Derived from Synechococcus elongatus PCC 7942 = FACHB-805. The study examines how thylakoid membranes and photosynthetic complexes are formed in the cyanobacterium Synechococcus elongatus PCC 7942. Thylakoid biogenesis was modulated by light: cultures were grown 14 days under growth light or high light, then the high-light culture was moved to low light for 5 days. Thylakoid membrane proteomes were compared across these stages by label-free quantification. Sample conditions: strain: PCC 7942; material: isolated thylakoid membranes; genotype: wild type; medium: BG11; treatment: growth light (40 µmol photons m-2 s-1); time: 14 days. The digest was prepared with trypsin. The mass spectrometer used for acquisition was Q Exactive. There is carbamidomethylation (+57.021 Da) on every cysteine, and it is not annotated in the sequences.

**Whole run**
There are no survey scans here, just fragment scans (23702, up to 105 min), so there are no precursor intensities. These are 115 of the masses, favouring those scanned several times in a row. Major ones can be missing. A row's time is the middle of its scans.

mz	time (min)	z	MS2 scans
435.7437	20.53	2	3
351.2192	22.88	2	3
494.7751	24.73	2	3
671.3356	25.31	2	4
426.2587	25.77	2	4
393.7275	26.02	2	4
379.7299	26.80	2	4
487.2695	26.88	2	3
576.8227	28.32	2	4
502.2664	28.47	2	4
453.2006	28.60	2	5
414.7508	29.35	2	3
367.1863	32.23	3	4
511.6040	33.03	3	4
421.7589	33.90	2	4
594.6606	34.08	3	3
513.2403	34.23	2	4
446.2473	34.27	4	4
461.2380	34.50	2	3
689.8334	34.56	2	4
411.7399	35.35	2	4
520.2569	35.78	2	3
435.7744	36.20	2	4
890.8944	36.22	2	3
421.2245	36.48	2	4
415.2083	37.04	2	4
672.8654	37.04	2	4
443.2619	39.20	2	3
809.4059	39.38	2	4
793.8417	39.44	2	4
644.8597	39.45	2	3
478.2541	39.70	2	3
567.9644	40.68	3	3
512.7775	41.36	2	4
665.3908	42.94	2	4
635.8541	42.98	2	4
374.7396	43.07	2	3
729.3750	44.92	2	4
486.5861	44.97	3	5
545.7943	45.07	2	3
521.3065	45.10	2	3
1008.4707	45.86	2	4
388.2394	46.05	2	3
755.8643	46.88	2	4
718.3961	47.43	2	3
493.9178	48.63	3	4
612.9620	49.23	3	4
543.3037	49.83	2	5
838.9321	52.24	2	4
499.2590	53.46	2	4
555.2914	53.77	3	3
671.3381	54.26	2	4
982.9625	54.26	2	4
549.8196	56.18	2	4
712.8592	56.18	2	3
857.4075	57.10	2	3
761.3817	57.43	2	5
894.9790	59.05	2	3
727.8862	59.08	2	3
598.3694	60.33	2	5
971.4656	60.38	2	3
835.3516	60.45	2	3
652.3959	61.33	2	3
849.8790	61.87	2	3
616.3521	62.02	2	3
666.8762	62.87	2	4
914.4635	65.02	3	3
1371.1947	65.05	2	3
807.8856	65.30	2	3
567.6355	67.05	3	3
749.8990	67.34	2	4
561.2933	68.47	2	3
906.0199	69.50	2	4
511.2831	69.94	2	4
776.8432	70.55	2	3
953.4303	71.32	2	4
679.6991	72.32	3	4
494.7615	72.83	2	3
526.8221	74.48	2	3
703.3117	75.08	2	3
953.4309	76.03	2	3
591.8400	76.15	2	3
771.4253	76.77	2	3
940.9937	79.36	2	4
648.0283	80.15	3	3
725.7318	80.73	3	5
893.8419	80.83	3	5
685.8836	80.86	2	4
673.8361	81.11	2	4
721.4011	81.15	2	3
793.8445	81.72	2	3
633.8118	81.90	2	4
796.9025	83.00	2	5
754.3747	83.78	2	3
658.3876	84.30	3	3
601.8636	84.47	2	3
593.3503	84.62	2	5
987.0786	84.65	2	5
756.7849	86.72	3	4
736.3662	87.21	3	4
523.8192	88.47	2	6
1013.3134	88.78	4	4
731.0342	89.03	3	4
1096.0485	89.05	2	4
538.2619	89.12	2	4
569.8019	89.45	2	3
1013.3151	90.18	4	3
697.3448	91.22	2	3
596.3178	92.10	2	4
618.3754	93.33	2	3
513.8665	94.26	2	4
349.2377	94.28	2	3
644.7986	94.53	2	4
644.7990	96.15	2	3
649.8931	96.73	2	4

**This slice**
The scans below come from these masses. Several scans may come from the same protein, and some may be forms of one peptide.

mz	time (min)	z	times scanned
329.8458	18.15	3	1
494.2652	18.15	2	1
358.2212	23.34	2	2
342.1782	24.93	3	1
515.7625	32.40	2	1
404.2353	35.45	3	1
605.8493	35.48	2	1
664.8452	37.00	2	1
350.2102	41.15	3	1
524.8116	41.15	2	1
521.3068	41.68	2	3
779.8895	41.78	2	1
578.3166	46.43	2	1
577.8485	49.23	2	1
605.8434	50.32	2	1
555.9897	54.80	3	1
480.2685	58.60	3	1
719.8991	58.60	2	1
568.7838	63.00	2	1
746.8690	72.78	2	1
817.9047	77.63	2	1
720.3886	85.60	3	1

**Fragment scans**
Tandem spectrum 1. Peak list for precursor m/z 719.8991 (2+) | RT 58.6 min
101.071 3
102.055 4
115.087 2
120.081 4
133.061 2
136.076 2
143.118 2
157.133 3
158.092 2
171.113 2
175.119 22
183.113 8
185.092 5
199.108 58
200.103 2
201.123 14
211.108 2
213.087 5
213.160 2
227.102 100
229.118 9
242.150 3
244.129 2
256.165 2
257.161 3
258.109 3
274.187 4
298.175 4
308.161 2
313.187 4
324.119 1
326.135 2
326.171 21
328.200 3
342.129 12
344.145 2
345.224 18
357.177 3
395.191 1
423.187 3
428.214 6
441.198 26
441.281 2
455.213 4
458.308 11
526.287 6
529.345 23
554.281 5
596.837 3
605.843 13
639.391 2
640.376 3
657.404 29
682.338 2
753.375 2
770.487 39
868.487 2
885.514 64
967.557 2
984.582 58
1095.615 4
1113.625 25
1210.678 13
Fragment annotation:
175.119: y1
274.187: y2
345.224: y3
458.308: y4
529.345: y5
657.404: y6
770.487: y7
885.514: y8
984.582: y9
1113.625: y10
1210.678: y11
605.843: y11++
229.118: b2
326.171: b3
455.213: b4
554.281: b5
158.092: y1-NH3
257.161: y2-NH3
328.200: y3-NH3
441.281: y4-NH3
640.376: y6-NH3
868.487: y8-NH3
967.557: y9-NH3
1095.615: y10-H2O
596.837: y11-H2O++
211.108: b2-H2O
308.161: b3-H2O
201.123: a2
298.175: a3
526.287: a5
143.118: internal AV-CO
171.113: internal AV
185.092: internal DP-CO
199.108: internal PE-CO
200.103: internal QA
213.087: internal DP
227.102: internal PE
242.150: internal LQ
256.165: internal AIA
313.187: internal LQA
324.119: internal DPE-H2O
326.135: internal EVD-H2O
342.129: internal DPE
344.145: internal EVD
357.177: internal DLQ
428.214: internal DLQA
441.198: internal DPEV
682.338: internal PEVDLQ
101.071: Imm-Q
102.055: Imm-E
Best candidate: LDPEVDLQAIAVR (99%)

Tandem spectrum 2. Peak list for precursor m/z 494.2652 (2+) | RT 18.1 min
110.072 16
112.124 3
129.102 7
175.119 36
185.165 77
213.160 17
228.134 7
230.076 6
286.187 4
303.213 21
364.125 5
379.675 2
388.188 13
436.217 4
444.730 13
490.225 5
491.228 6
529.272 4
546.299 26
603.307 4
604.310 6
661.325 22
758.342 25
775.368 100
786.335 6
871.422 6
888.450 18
Fragment annotation:
175.119: y1
303.213: y2
546.299: y4
661.325: y5
775.368: y6
388.188: y6++
888.450: y7
444.730: y7++
213.160: b2
286.187: y2-NH3
529.272: y4-NH3
758.342: y6-NH3
379.675: y6-NH3++
871.422: y7-NH3
436.217: y7-NH3++
185.165: a2
228.134: internal LN
230.076: internal ND
Best candidate: VLNDNEKR (99%)

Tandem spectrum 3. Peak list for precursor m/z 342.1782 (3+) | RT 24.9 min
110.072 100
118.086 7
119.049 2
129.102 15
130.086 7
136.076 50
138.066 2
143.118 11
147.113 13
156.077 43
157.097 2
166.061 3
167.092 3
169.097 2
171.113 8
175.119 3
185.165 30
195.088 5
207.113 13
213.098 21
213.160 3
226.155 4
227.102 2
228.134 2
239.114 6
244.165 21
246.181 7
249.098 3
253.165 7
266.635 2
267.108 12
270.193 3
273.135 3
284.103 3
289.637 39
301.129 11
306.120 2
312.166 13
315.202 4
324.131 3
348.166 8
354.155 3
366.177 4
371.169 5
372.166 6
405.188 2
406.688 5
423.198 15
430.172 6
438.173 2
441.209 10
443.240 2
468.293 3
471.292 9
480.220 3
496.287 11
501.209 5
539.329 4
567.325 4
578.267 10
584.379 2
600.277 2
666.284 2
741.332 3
Fragment annotation:
156.077: y1
213.098: y2
312.166: y3
441.209: y4
578.267: y5
289.637: y5++
741.332: y6
371.169: y6++
406.688: y7++
213.160: b2
138.066: y1-H2O
195.088: y2-H2O
423.198: y4-H2O
185.165: a2
129.102: internal VG-CO
143.118: internal VA-CO
157.097: internal VG
171.113: internal VA
239.114: internal HE-CO
249.098: internal HE-H2O
267.108: internal HE
273.135: internal YH-CO
301.129: internal YH
348.166: internal HEV-H2O
366.177: internal HEV
372.166: internal AYH
430.172: internal YHE
501.209: internal AYHE
110.072: Imm-H
136.076: Imm-Y
Best candidate: IVAYHEVGH (99%)

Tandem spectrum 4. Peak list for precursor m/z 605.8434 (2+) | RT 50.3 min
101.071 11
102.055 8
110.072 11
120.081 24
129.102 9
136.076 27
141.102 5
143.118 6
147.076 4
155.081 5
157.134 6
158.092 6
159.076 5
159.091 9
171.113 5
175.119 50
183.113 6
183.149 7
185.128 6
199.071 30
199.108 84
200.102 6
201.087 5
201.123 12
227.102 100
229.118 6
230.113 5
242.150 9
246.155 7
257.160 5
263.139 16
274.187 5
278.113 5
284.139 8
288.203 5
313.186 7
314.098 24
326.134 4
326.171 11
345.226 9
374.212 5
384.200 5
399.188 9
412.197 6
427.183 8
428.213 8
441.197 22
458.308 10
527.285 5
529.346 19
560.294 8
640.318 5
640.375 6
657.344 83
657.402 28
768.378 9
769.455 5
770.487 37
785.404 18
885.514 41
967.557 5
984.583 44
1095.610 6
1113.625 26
Relative to scan 1, this peptide measures about 228.11 Da lighter. Recurring here: scan 1's y3, y4, y5, y6, y7, y8, y9 and y10. Shifted by that mass: that scan's b4 to 227.102 (b2 here), b5 to 326.171 (b3 here).
Fragment annotation:
175.119: y1
274.187: y2
345.226: y3
458.308: y4
529.346: y5
657.402: y6
770.487: y7
885.514: y8
984.583: y9
1113.625: y10
227.102: b2
326.171: b3
441.197: b4
158.092: y1-NH3
257.160: y2-NH3
640.375: y6-NH3
967.557: y9-NH3
1095.610: y10-H2O
199.108: a2
143.118: internal AV-CO
157.134: internal AI-CO
171.113: internal AV
185.128: internal AI
200.102: internal QA
201.123: internal EV-CO
229.118: internal EV
242.150: internal LQ
313.186: internal LQA
428.213: internal DLQA
101.071: Imm-Q
102.055: Imm-E
Best candidate: PEVDLQAIAVR (99%)

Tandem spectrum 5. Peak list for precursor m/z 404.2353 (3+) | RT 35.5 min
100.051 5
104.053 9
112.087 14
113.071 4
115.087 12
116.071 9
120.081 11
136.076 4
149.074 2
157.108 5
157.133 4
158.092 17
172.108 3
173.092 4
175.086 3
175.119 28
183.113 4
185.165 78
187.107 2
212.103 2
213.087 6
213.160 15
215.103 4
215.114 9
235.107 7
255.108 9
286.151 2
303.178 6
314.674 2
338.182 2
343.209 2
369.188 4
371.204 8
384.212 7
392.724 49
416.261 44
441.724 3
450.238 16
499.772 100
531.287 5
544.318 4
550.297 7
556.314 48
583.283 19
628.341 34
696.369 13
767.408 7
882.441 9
Fragment annotation:
175.119: y1
303.178: y3
416.261: y4
531.287: y5
628.341: y6
314.674: y6++
392.724: y7++
450.238: y8++
499.772: y9++
556.314: y10++
213.160: b2
157.108: y1-H2O
158.092: y1-NH3
215.114: y2-NH3
286.151: y3-NH3
767.408: y7-NH3
384.212: y7-NH3++
882.441: y8-NH3
441.724: y8-NH3++
185.165: a2
187.107: internal VD-CO
213.087: internal PD
215.103: internal VD
369.188: internal DRP
371.204: internal VDR
112.087: Imm-R-NH3
Best candidate: VLVDRPDLAGR (99%)

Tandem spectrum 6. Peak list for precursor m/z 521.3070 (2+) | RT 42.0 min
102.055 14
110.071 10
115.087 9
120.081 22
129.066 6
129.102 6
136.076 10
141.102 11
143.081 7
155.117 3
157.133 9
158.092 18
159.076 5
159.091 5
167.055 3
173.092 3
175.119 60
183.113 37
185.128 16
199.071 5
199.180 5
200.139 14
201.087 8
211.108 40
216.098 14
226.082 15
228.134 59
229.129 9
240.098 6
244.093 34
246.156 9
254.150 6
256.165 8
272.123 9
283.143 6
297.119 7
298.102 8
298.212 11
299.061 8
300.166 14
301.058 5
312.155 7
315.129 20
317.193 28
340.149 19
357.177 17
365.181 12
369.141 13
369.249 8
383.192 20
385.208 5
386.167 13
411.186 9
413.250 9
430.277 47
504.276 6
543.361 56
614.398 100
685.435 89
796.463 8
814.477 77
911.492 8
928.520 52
Fragment annotation:
175.119: y1
246.156: y2
317.193: y3
430.277: y4
543.361: y5
614.398: y6
685.435: y7
814.477: y8
928.520: y9
228.134: b2
357.177: b3
796.463: b8
158.092: y1-NH3
229.129: y2-NH3
300.166: y3-NH3
413.250: y4-NH3
911.492: y9-NH3
211.108: b2-NH3
340.149: b3-NH3
411.186: b4-NH3
200.139: a2
115.087: internal AA-CO
143.081: internal AA
157.133: internal AL-CO
173.092: internal EA-CO
185.128: internal AL
201.087: internal EA
216.098: internal NE-CO
226.082: internal NE-H2O
244.093: internal NE
256.165: internal AAL
272.123: internal EAA
297.119: internal NEA-H2O
298.212: internal ALL
315.129: internal NEA
369.249: internal AALL
385.208: internal EAAL
386.167: internal NEAA
102.055: Imm-E
Best candidate: INEAALLAAR (50%); alternatively LNEAAILAAR (50%)
I/L variants: identical fragment masses.

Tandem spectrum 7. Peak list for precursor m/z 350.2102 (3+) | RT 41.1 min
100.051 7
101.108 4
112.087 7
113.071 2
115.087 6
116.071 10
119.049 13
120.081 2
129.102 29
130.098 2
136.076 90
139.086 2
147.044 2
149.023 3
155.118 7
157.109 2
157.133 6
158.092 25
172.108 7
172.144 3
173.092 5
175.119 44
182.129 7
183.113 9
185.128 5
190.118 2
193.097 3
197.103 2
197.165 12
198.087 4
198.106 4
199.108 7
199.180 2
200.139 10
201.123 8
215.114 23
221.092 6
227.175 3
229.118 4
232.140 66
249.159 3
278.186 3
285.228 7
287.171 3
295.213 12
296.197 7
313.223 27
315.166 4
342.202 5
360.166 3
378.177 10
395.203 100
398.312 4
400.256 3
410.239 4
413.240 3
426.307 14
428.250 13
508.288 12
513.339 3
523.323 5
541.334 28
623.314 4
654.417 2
Fragment annotation:
175.119: y1
232.140: y2
395.203: y3
198.106: y3++
508.288: y4
623.314: y5
200.139: b2
313.223: b3
426.307: b4
541.334: b5
654.417: b6
157.109: y1-H2O
158.092: y1-NH3
215.114: y2-NH3
378.177: y3-NH3
182.129: b2-H2O
183.113: b2-NH3
295.213: b3-H2O
296.197: b3-NH3
523.323: b5-H2O
101.108: a1
172.144: a2
285.228: a3
398.312: a4
513.339: a5
157.133: internal AI-CO
185.128: internal AI
193.097: internal YG-CO
199.180: internal IL-CO
201.123: internal LD-CO
221.092: internal YG
227.175: internal IL
229.118: internal LD
342.202: internal ILD
413.240: internal AILD
112.087: Imm-R-NH3
136.076: Imm-Y
Best candidate: KAILDIYGR (99%)

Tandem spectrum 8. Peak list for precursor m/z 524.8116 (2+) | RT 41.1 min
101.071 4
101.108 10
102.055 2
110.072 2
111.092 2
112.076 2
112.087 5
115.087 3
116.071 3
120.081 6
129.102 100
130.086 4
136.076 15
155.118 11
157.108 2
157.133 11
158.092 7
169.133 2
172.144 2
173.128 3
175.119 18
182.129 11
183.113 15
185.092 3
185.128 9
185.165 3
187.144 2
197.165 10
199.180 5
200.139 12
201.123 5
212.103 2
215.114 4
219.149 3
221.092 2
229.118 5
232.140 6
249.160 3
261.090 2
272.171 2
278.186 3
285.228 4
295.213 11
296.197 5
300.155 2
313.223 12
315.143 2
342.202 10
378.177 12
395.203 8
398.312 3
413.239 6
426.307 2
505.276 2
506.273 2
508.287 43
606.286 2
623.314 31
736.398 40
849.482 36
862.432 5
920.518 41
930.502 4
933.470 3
The same neutral mass as scan 7, in a different charge state and at about the same time. Recurring here: scan 7's b2, b3, b4, y1, y2, y3, y4 and y5.
Fragment annotation:
175.119: y1
232.140: y2
395.203: y3
508.287: y4
623.314: y5
736.398: y6
849.482: y7
920.518: y8
200.139: b2
313.223: b3
426.307: b4
157.108: y1-H2O
158.092: y1-NH3
215.114: y2-NH3
378.177: y3-NH3
606.286: y5-NH3
182.129: b2-H2O
183.113: b2-NH3
295.213: b3-H2O
296.197: b3-NH3
101.108: a1
172.144: a2
285.228: a3
398.312: a4
157.133: internal AI-CO
185.128: internal AI
201.123: internal LD-CO
221.092: internal YG
229.118: internal LD
342.202: internal ILD
413.239: internal AILD
112.087: Imm-R-NH3
136.076: Imm-Y
Best candidate: KAILDIYGR (99%)

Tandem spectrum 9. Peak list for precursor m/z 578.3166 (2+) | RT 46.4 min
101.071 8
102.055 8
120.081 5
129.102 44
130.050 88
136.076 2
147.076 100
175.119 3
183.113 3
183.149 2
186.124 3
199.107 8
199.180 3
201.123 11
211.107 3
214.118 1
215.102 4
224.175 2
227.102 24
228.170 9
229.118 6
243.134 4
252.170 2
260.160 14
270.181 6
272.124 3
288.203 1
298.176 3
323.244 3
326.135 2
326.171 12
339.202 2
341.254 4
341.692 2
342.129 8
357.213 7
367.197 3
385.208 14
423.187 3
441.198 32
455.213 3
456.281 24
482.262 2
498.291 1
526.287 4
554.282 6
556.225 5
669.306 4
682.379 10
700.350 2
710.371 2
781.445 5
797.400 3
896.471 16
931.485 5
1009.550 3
Fragment annotation:
147.076: y1
260.160: y2
700.350: y6
228.170: b2
341.254: b3
456.281: b4
682.379: b6
341.692: b6++
781.445: b7
896.471: b8
1009.550: b9
130.050: y1-NH3
243.134: y2-NH3
323.244: b3-H2O
199.107: internal PE-CO
201.123: internal LD-CO
215.102: internal VD
227.102: internal PE
229.118: internal LD
326.171: internal LDP
342.129: internal DPE
357.213: internal KLD
441.198: internal DPEV
455.213: internal LDPE
554.282: internal PEVDL
101.071: Imm-Q
102.055: Imm-E
Best candidate: VKLDPEVDLQ (99%)

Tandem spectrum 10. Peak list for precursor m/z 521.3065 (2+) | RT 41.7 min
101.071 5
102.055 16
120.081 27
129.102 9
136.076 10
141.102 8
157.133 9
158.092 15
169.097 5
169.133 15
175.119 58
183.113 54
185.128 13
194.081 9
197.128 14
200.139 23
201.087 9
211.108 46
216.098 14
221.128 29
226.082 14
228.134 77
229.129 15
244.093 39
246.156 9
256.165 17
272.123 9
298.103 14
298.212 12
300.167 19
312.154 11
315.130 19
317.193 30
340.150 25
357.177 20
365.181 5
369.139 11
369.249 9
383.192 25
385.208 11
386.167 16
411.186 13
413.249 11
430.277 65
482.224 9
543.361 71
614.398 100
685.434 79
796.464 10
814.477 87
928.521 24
Fragment annotation:
175.119: y1
246.156: y2
317.193: y3
430.277: y4
543.361: y5
614.398: y6
685.434: y7
814.477: y8
928.521: y9
228.134: b2
357.177: b3
158.092: y1-NH3
229.129: y2-NH3
300.167: y3-NH3
413.249: y4-NH3
211.108: b2-NH3
340.150: b3-NH3
411.186: b4-NH3
482.224: b5-NH3
200.139: a2
157.133: internal AL-CO
185.128: internal AL
201.087: internal EA
216.098: internal NE-CO
226.082: internal NE-H2O
244.093: internal NE
256.165: internal AAL
272.123: internal EAA
298.212: internal ALL
315.130: internal NEA
369.249: internal AALL
385.208: internal EAAL
386.167: internal NEAA
102.055: Imm-E
Best candidate: INEAALLAAR (50%); alternatively LNEAAILAAR (50%)
I/L variants: identical fragment masses.

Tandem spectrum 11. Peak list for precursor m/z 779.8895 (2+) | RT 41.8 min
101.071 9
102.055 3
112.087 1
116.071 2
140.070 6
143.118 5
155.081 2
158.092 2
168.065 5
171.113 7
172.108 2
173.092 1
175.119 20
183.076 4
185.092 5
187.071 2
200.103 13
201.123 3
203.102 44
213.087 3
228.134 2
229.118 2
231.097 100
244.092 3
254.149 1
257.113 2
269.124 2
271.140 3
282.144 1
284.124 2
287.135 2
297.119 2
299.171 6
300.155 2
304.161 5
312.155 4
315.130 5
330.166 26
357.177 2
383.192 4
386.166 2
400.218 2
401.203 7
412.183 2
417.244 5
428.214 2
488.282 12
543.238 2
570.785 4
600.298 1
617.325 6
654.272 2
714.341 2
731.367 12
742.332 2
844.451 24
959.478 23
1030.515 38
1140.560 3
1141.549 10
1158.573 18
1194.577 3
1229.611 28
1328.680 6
Fragment annotation:
175.119: y1
304.161: y2
417.244: y3
488.282: y4
617.325: y5
731.367: y6
844.451: y7
959.478: y8
1030.515: y9
1158.573: y10
1229.611: y11
1328.680: y12
231.097: b2
330.166: b3
401.203: b4
600.298: b6
158.092: y1-NH3
287.135: y2-NH3
400.218: y3-NH3
714.341: y6-NH3
1140.560: y10-H2O
1141.549: y10-NH3
570.785: y10-H2O++
213.087: b2-H2O
312.155: b3-H2O
383.192: b4-H2O
203.102: a2
143.118: internal VA-CO
171.113: internal VA
172.108: internal AQ-CO
187.071: internal AD
200.103: internal AQ
201.123: internal EV-CO
228.134: internal LN
229.118: internal EV
244.092: internal NE
271.140: internal AQA
282.144: internal EVA-H2O
299.171: internal VAQ
300.155: internal EVA
315.130: internal QAD
357.177: internal LNE
386.166: internal AQAD
428.214: internal EVAQ
101.071: Imm-Q
102.055: Imm-E
112.087: Imm-R-NH3
Best candidate: TEVAQADLNEAIER (99%)

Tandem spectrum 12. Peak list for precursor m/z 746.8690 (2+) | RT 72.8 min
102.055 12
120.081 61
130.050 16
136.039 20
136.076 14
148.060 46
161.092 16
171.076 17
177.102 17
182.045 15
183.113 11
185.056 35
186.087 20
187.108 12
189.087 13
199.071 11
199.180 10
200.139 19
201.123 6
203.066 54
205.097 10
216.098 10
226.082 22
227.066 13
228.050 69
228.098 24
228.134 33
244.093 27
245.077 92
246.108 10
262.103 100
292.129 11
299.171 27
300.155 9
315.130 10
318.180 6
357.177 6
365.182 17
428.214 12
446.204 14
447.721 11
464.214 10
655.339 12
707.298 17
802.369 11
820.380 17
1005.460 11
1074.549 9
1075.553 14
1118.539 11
Fragment annotation:
148.060: y1
262.103: y2
189.087: b2
246.108: b3
464.214: b5
707.298: b8
820.380: b9
1005.460: b11
1118.539: b12
130.050: y1-H2O
244.093: y2-H2O
245.077: y2-NH3
357.177: y3-H2O
655.339: y6-H2O
171.076: b2-H2O
228.098: b3-H2O
446.204: b5-H2O
802.369: b9-H2O
161.092: a2
177.102: internal GF-CO
186.087: internal AN
200.139: internal NL-CO
205.097: internal GF
228.134: internal NL
292.129: internal SGF
299.171: internal LAN
300.155: internal ADL
315.130: internal AGAD
102.055: Imm-E
120.081: Imm-F
Best candidate: TSGFAGADLANLINE (99%)

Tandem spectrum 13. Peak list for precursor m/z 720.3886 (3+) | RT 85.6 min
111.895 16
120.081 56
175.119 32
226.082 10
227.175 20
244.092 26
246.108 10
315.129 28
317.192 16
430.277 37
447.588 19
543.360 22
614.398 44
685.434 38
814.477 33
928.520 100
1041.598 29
Against scan 12, the neutral mass is about 666.42 Da heavier. Recurring here: that scan's b3. Moved by the same mass: that scan's y1 to 814.477 (y8 here), y2 to 928.520 (y9 here).
Fragment annotation:
175.119: y1
317.192: y3
430.277: y4
543.360: y5
614.398: y6
685.434: y7
814.477: y8
928.520: y9
1041.598: y10
246.108: b3
226.082: internal NE-H2O
227.175: internal LI
244.092: internal NE
315.129: internal NEA
120.081: Imm-F
Best candidate: TSGFAGADLANLINEAALLAAR (90%)

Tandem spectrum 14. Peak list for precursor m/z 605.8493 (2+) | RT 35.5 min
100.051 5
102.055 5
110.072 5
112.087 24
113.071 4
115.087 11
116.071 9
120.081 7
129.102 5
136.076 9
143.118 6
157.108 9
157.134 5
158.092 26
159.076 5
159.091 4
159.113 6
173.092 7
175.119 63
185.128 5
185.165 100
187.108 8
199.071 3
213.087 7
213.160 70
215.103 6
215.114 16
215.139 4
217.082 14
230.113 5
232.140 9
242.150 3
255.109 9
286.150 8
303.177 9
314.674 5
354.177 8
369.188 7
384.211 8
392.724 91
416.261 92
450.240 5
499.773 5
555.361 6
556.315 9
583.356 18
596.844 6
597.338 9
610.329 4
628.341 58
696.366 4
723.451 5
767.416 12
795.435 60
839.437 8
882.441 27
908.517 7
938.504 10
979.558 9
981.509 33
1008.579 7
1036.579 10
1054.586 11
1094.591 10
The same neutral mass as scan 5, at another charge and at about the same time. Recurring here: scan 5's y3, y4, y6, y6++, y7++, y8++, y9++ and y10++.
Fragment annotation:
175.119: y1
232.140: y2
303.177: y3
416.261: y4
628.341: y6
314.674: y6++
392.724: y7++
450.240: y8++
499.773: y9++
556.315: y10++
213.160: b2
583.356: b5
795.435: b7
908.517: b8
979.558: b9
1036.579: b10
157.108: y1-H2O
158.092: y1-NH3
215.114: y2-NH3
286.150: y3-NH3
610.329: y6-H2O
767.416: y7-NH3
384.211: y7-NH3++
882.441: y8-NH3
981.509: y9-NH3
1094.591: y10-NH3
185.165: a2
555.361: a5
1008.579: a10
596.844: parent-H2O++
597.338: parent-NH3++
157.134: internal LA-CO
185.128: internal LA
187.108: internal VD-CO
213.087: internal PD
215.103: internal VD
242.150: internal LAG
369.188: internal DRP
112.087: Imm-R-NH3
Best candidate: VLVDRPDLAGR (99%)

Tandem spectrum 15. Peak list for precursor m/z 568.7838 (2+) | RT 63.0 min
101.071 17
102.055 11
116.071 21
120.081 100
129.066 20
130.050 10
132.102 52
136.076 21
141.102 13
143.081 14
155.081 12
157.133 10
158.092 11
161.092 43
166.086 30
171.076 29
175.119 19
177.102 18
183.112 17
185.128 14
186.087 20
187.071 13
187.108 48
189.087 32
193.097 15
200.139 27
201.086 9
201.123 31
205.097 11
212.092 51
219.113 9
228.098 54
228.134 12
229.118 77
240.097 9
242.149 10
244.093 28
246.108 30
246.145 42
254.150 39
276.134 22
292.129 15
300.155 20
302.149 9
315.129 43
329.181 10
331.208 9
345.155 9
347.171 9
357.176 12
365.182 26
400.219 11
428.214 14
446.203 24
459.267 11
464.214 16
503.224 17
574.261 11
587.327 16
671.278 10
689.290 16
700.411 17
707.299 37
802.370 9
Relative to scan 12, this peptide measures about 356.17 Da lighter. The peaks in common include scan 12's b2, b3, b5 and b8.
Fragment annotation:
132.102: y1
246.145: y2
189.087: b2
246.108: b3
464.214: b5
707.299: b8
228.134: y2-H2O
229.118: y2-NH3
300.155: y3-NH3
171.076: b2-H2O
228.098: b3-H2O
446.203: b5-H2O
503.224: b6-H2O
574.261: b7-H2O
689.290: b8-H2O
802.370: b9-H2O
161.092: a2
101.071: internal AG-CO
129.066: internal AG
157.133: internal LA-CO
158.092: internal AN-CO
177.102: internal GF-CO
185.128: internal LA
186.087: internal AN
187.071: internal AD
205.097: internal GF
219.113: internal FA
244.093: internal GAD
276.134: internal GFA
292.129: internal SGF
315.129: internal AGAD
347.171: internal FAGA
357.176: internal GADL
120.081: Imm-F
Best candidate: TSGFAGADLANL (99%)

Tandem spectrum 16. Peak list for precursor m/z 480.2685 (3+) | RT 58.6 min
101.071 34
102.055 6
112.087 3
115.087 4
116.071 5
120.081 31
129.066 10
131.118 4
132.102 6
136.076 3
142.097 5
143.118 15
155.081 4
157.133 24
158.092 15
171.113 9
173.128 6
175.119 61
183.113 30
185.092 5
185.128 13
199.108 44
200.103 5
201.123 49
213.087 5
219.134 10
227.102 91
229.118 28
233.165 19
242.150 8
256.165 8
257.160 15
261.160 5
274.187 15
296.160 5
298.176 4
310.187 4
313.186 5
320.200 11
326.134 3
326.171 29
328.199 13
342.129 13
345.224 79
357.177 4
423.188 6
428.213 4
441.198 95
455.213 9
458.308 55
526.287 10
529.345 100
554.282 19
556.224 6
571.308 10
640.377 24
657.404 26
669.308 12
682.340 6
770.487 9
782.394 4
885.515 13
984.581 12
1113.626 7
Same neutral mass as scan 1, in a different charge state and at about the same time. The peaks in common include that scan's y3, y4, y5, y6, y7, y8, y9 and y10.
Fragment annotation:
175.119: y1
274.187: y2
345.224: y3
458.308: y4
529.345: y5
657.404: y6
770.487: y7
885.515: y8
984.581: y9
1113.626: y10
229.118: b2
326.171: b3
455.213: b4
554.282: b5
669.308: b6
782.394: b7
158.092: y1-NH3
257.160: y2-NH3
328.199: y3-NH3
640.377: y6-NH3
201.123: a2
298.176: a3
526.287: a5
143.118: internal AV-CO
157.133: internal AI-CO
171.113: internal AV
185.092: internal DP-CO
185.128: internal AI
199.108: internal PE-CO
200.103: internal QA
213.087: internal DP
227.102: internal PE
242.150: internal LQ
256.165: internal AIA
313.186: internal LQA
342.129: internal DPE
357.177: internal DLQ
428.213: internal DLQA
441.198: internal DPEV
682.340: internal PEVDLQ
101.071: Imm-Q
102.055: Imm-E
112.087: Imm-R-NH3
Best candidate: LDPEVDLQAIAVR (99%)

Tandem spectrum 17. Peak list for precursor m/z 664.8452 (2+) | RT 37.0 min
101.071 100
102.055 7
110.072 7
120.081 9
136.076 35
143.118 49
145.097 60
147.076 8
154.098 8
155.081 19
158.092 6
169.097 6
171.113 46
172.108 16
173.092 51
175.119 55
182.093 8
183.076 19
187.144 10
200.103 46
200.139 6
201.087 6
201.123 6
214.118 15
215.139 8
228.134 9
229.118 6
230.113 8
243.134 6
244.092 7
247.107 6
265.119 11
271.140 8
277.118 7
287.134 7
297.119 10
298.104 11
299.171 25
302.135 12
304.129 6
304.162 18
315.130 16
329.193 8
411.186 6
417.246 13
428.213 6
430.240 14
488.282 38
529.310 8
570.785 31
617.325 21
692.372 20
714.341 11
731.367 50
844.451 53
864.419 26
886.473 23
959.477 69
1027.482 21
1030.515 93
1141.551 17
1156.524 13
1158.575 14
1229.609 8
Against scan 11, this peptide measures about 230.09 Da lighter. Shared peaks include that scan's y4, y5, y6, y7, y8, y9, y10 and y11. Moved by the same mass: that scan's b4 to 171.113 (b2 here).
Fragment annotation:
175.119: y1
304.162: y2
417.246: y3
488.282: y4
617.325: y5
731.367: y6
844.451: y7
959.477: y8
1030.515: y9
1158.575: y10
1229.609: y11
171.113: b2
299.171: b3
158.092: y1-NH3
287.134: y2-NH3
714.341: y6-NH3
1141.551: y10-NH3
570.785: y10-H2O++
143.118: a2
172.108: internal AQ-CO
173.092: internal EA-CO
183.076: internal EA-H2O
200.103: internal AQ
200.139: internal LN-CO
201.087: internal EA
201.123: internal DL-CO
215.139: internal IE-CO
228.134: internal LN
229.118: internal DL
243.134: internal IE
244.092: internal NE
271.140: internal AQA
315.130: internal QAD
428.213: internal QADL
101.071: Imm-Q
102.055: Imm-E
Best candidate: VAQADLNEAIER (99%)

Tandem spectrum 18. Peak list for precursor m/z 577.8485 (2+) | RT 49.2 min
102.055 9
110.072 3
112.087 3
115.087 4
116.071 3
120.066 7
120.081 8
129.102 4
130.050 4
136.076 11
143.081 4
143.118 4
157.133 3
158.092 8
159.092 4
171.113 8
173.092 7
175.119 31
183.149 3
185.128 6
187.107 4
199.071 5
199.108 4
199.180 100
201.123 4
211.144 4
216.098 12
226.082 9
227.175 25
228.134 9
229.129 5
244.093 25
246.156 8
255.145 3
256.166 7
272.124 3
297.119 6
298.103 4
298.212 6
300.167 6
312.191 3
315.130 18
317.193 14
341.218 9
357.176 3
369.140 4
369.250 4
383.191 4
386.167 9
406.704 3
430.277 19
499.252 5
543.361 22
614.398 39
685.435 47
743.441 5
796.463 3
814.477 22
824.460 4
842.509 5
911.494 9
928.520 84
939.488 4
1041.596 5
Fragment annotation:
175.119: y1
246.156: y2
317.193: y3
430.277: y4
543.361: y5
614.398: y6
685.435: y7
814.477: y8
928.520: y9
1041.596: y10
227.175: b2
341.218: b3
158.092: y1-NH3
229.129: y2-NH3
300.167: y3-NH3
796.463: y8-H2O
911.494: y9-NH3
199.180: a2
115.087: internal AA-CO
143.081: internal AA
157.133: internal AL-CO
185.128: internal AL
216.098: internal NE-CO
226.082: internal NE-H2O
228.134: internal IN
244.093: internal NE
256.166: internal AAL
272.124: internal EAA
297.119: internal NEA-H2O
298.212: internal ALL
315.130: internal NEA
357.176: internal INE
369.250: internal AALL
386.167: internal NEAA
102.055: Imm-E
112.087: Imm-R-NH3
Best candidate: LINEAALLAAR (50%); alternatively LLNEAAILAAR (50%)
I/L variants: identical fragment masses.

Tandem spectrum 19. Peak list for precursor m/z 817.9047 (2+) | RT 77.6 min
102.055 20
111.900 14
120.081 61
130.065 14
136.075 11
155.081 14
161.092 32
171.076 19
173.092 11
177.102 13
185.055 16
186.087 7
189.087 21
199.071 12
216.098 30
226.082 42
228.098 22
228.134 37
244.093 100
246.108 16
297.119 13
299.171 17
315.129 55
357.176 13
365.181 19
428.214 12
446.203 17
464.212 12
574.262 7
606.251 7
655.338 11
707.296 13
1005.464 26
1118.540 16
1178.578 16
Compared with scan 12, this peptide measures about 142.07 Da heavier. Recurring here: that scan's b2, b3, b5, b8, b11 and b12.
Fragment annotation:
161.092: y2
189.087: b2
246.108: b3
464.212: b5
707.296: b8
1005.464: b11
1118.540: b12
171.076: b2-H2O
228.098: b3-H2O
446.203: b5-H2O
574.262: b7-H2O
244.093: internal GAD
297.119: internal NEA-H2O
299.171: internal LAN
315.129: internal NEA
357.176: internal INE
428.214: internal INEA
102.055: Imm-E
120.081: Imm-F
Best candidate: TSGFAGADLANLINEAA (90%)

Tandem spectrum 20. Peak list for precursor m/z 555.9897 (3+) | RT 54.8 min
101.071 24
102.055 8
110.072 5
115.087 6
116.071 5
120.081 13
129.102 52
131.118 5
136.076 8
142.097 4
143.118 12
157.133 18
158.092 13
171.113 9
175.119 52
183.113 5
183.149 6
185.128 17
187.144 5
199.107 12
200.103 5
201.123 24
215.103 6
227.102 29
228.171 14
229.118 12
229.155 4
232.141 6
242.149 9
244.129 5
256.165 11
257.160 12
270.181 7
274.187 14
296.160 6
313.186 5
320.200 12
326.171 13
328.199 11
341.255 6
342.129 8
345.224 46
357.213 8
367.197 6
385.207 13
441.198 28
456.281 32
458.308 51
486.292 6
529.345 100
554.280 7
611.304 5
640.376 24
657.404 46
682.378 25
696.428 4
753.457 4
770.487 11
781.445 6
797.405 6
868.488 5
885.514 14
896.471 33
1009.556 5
Compared with scan 16, this peptide measures about 227.16 Da heavier. Shared peaks include scan 16's y1, y2, y3, y4, y5, y6, y7 and y8. Shifted by that mass: that scan's b2 to 456.281 (b4 here), b4 to 682.378 (b6 here), b5 to 781.445 (b7 here), b6 to 896.471 (b8 here), b7 to 1009.556 (b9 here).
Fragment annotation:
175.119: y1
274.187: y2
345.224: y3
458.308: y4
529.345: y5
657.404: y6
770.487: y7
885.514: y8
228.171: b2
341.255: b3
456.281: b4
682.378: b6
781.445: b7
896.471: b8
1009.556: b9
158.092: y1-NH3
257.160: y2-NH3
328.199: y3-NH3
640.376: y6-NH3
753.457: y7-NH3
868.488: y8-NH3
143.118: internal AV-CO
157.133: internal AI-CO
171.113: internal AV
185.128: internal AI
199.107: internal PE-CO
200.103: internal QA
201.123: internal LD-CO
215.103: internal VD
227.102: internal PE
229.118: internal LD
242.149: internal LQ
256.165: internal AIA
313.186: internal LQA
326.171: internal LDP
342.129: internal DPE
357.213: internal KLD
441.198: internal DPEV
554.280: internal PEVDL
101.071: Imm-Q
102.055: Imm-E
Best candidate: VKLDPEVDLQAIAVR (98%)

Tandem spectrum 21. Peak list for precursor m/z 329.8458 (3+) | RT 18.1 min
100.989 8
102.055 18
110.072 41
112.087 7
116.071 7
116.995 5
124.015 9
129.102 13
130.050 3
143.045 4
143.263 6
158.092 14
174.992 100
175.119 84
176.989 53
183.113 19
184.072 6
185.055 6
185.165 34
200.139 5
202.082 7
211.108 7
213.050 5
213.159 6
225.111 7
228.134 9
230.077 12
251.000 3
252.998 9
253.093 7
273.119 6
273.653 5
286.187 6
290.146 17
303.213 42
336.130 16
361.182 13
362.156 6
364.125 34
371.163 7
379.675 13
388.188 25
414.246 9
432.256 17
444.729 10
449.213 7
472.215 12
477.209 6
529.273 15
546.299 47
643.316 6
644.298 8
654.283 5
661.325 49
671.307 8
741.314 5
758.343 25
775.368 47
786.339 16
Same neutral mass as scan 2, in a different charge state and at about the same time. The peaks in common include that scan's b2, y1, y2, y4, y5, y6, y6++ and y7++.
Fragment annotation:
175.119: y1
303.213: y2
432.256: y3
546.299: y4
273.653: y4++
661.325: y5
775.368: y6
388.188: y6++
444.729: y7++
213.159: b2
158.092: y1-NH3
286.187: y2-NH3
414.246: y3-H2O
529.273: y4-NH3
643.316: y5-H2O
644.298: y5-NH3
758.343: y6-NH3
379.675: y6-NH3++
185.165: a2
200.139: internal LN-CO
202.082: internal ND-CO
228.134: internal LN
230.077: internal ND
102.055: Imm-E
112.087: Imm-R-NH3
Best candidate: VLNDNEKR (99%)

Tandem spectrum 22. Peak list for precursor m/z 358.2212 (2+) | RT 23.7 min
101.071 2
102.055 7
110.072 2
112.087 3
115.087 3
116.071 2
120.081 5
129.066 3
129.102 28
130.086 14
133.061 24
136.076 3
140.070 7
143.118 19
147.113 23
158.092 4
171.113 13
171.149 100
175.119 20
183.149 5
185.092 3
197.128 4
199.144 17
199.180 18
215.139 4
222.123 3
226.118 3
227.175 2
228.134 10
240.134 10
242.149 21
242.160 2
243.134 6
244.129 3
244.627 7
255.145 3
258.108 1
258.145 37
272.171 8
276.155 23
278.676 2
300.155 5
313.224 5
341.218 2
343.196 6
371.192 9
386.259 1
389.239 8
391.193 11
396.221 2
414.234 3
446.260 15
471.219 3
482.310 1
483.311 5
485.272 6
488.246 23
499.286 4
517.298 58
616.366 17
Fragment annotation:
147.113: y1
276.155: y2
389.239: y3
446.260: y4
517.298: y5
616.366: y6
199.144: b2
129.102: y1-H2O
130.086: y1-NH3
258.145: y2-H2O
499.286: y5-H2O
171.149: a2
101.071: internal AG-CO
129.066: internal AG
143.118: internal VA-CO
171.113: internal VA
215.139: internal LE-CO
228.134: internal VAG
242.149: internal AGL
243.134: internal LE
300.155: internal GLE
341.218: internal VAGL
371.192: internal AGLE
102.055: Imm-E
Best candidate: VVAGLEK (99%)

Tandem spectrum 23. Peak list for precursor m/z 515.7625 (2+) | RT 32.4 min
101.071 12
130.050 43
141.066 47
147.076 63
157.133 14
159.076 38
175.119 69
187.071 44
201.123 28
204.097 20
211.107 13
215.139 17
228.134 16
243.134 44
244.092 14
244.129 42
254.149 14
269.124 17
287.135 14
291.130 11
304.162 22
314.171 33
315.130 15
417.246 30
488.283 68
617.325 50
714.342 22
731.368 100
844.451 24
Against scan 17, this peptide measures about 298.17 Da lighter. The peaks in common include scan 17's y1, y2, y3, y4, y5, y6 and y7.
Fragment annotation:
175.119: y1
304.162: y2
417.246: y3
488.283: y4
617.325: y5
731.368: y6
844.451: y7
187.071: b2
287.135: y2-NH3
714.342: y6-NH3
159.076: a2
215.139: internal IE-CO
228.134: internal LN
243.134: internal IE
244.092: internal NE
314.171: internal EAI
315.130: internal NEA
Best candidate: ADLNEAIER (99%)

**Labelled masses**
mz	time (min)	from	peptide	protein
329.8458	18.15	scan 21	VLNDNEKR	ftsH
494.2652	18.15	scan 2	VLNDNEKR	ftsH
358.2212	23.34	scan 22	VVAGLEK	ftsH
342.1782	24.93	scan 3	IVAYHEVGH	ftsH
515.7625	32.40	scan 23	ADLNEAIER	ftsH
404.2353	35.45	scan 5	VLVDRPDLAGR	ftsH
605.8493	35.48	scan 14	VLVDRPDLAGR	ftsH
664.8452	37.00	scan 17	VAQADLNEAIER	ftsH
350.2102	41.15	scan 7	KAILDIYGR	ftsH
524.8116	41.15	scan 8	KAILDIYGR	ftsH
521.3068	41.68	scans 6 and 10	INEAALLAAR (I or L uncertain)	ftsH
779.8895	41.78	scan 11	TEVAQADLNEAIER	ftsH
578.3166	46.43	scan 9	VKLDPEVDLQ	ftsH
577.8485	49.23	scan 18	LINEAALLAAR (I or L uncertain)	ftsH
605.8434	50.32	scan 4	PEVDLQAIAVR	ftsH
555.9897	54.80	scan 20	VKLDPEVDLQAIAVR	ftsH
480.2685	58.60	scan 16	LDPEVDLQAIAVR	ftsH
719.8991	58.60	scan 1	LDPEVDLQAIAVR	ftsH
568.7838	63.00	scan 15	TSGFAGADLANL	ftsH
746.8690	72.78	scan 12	TSGFAGADLANLINE	ftsH
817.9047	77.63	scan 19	TSGFAGADLANLINEAA	ftsH
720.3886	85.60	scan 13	TSGFAGADLANLINEAALLAAR	ftsH

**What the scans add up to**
- Scans 1, 2, 3, 4, 5, 6, 7, 8, 9, 10, 11, 12, 13, 14, 15, 16, 17, 18, 19, 20, 21, 22 and 23: 18 peptides of ATP-dependent zinc metalloprotease FtsH (ftsH, Q31NM5). These scans cover residues 336-355, 357-393, 397-417 and 421-437 of its 623 residues.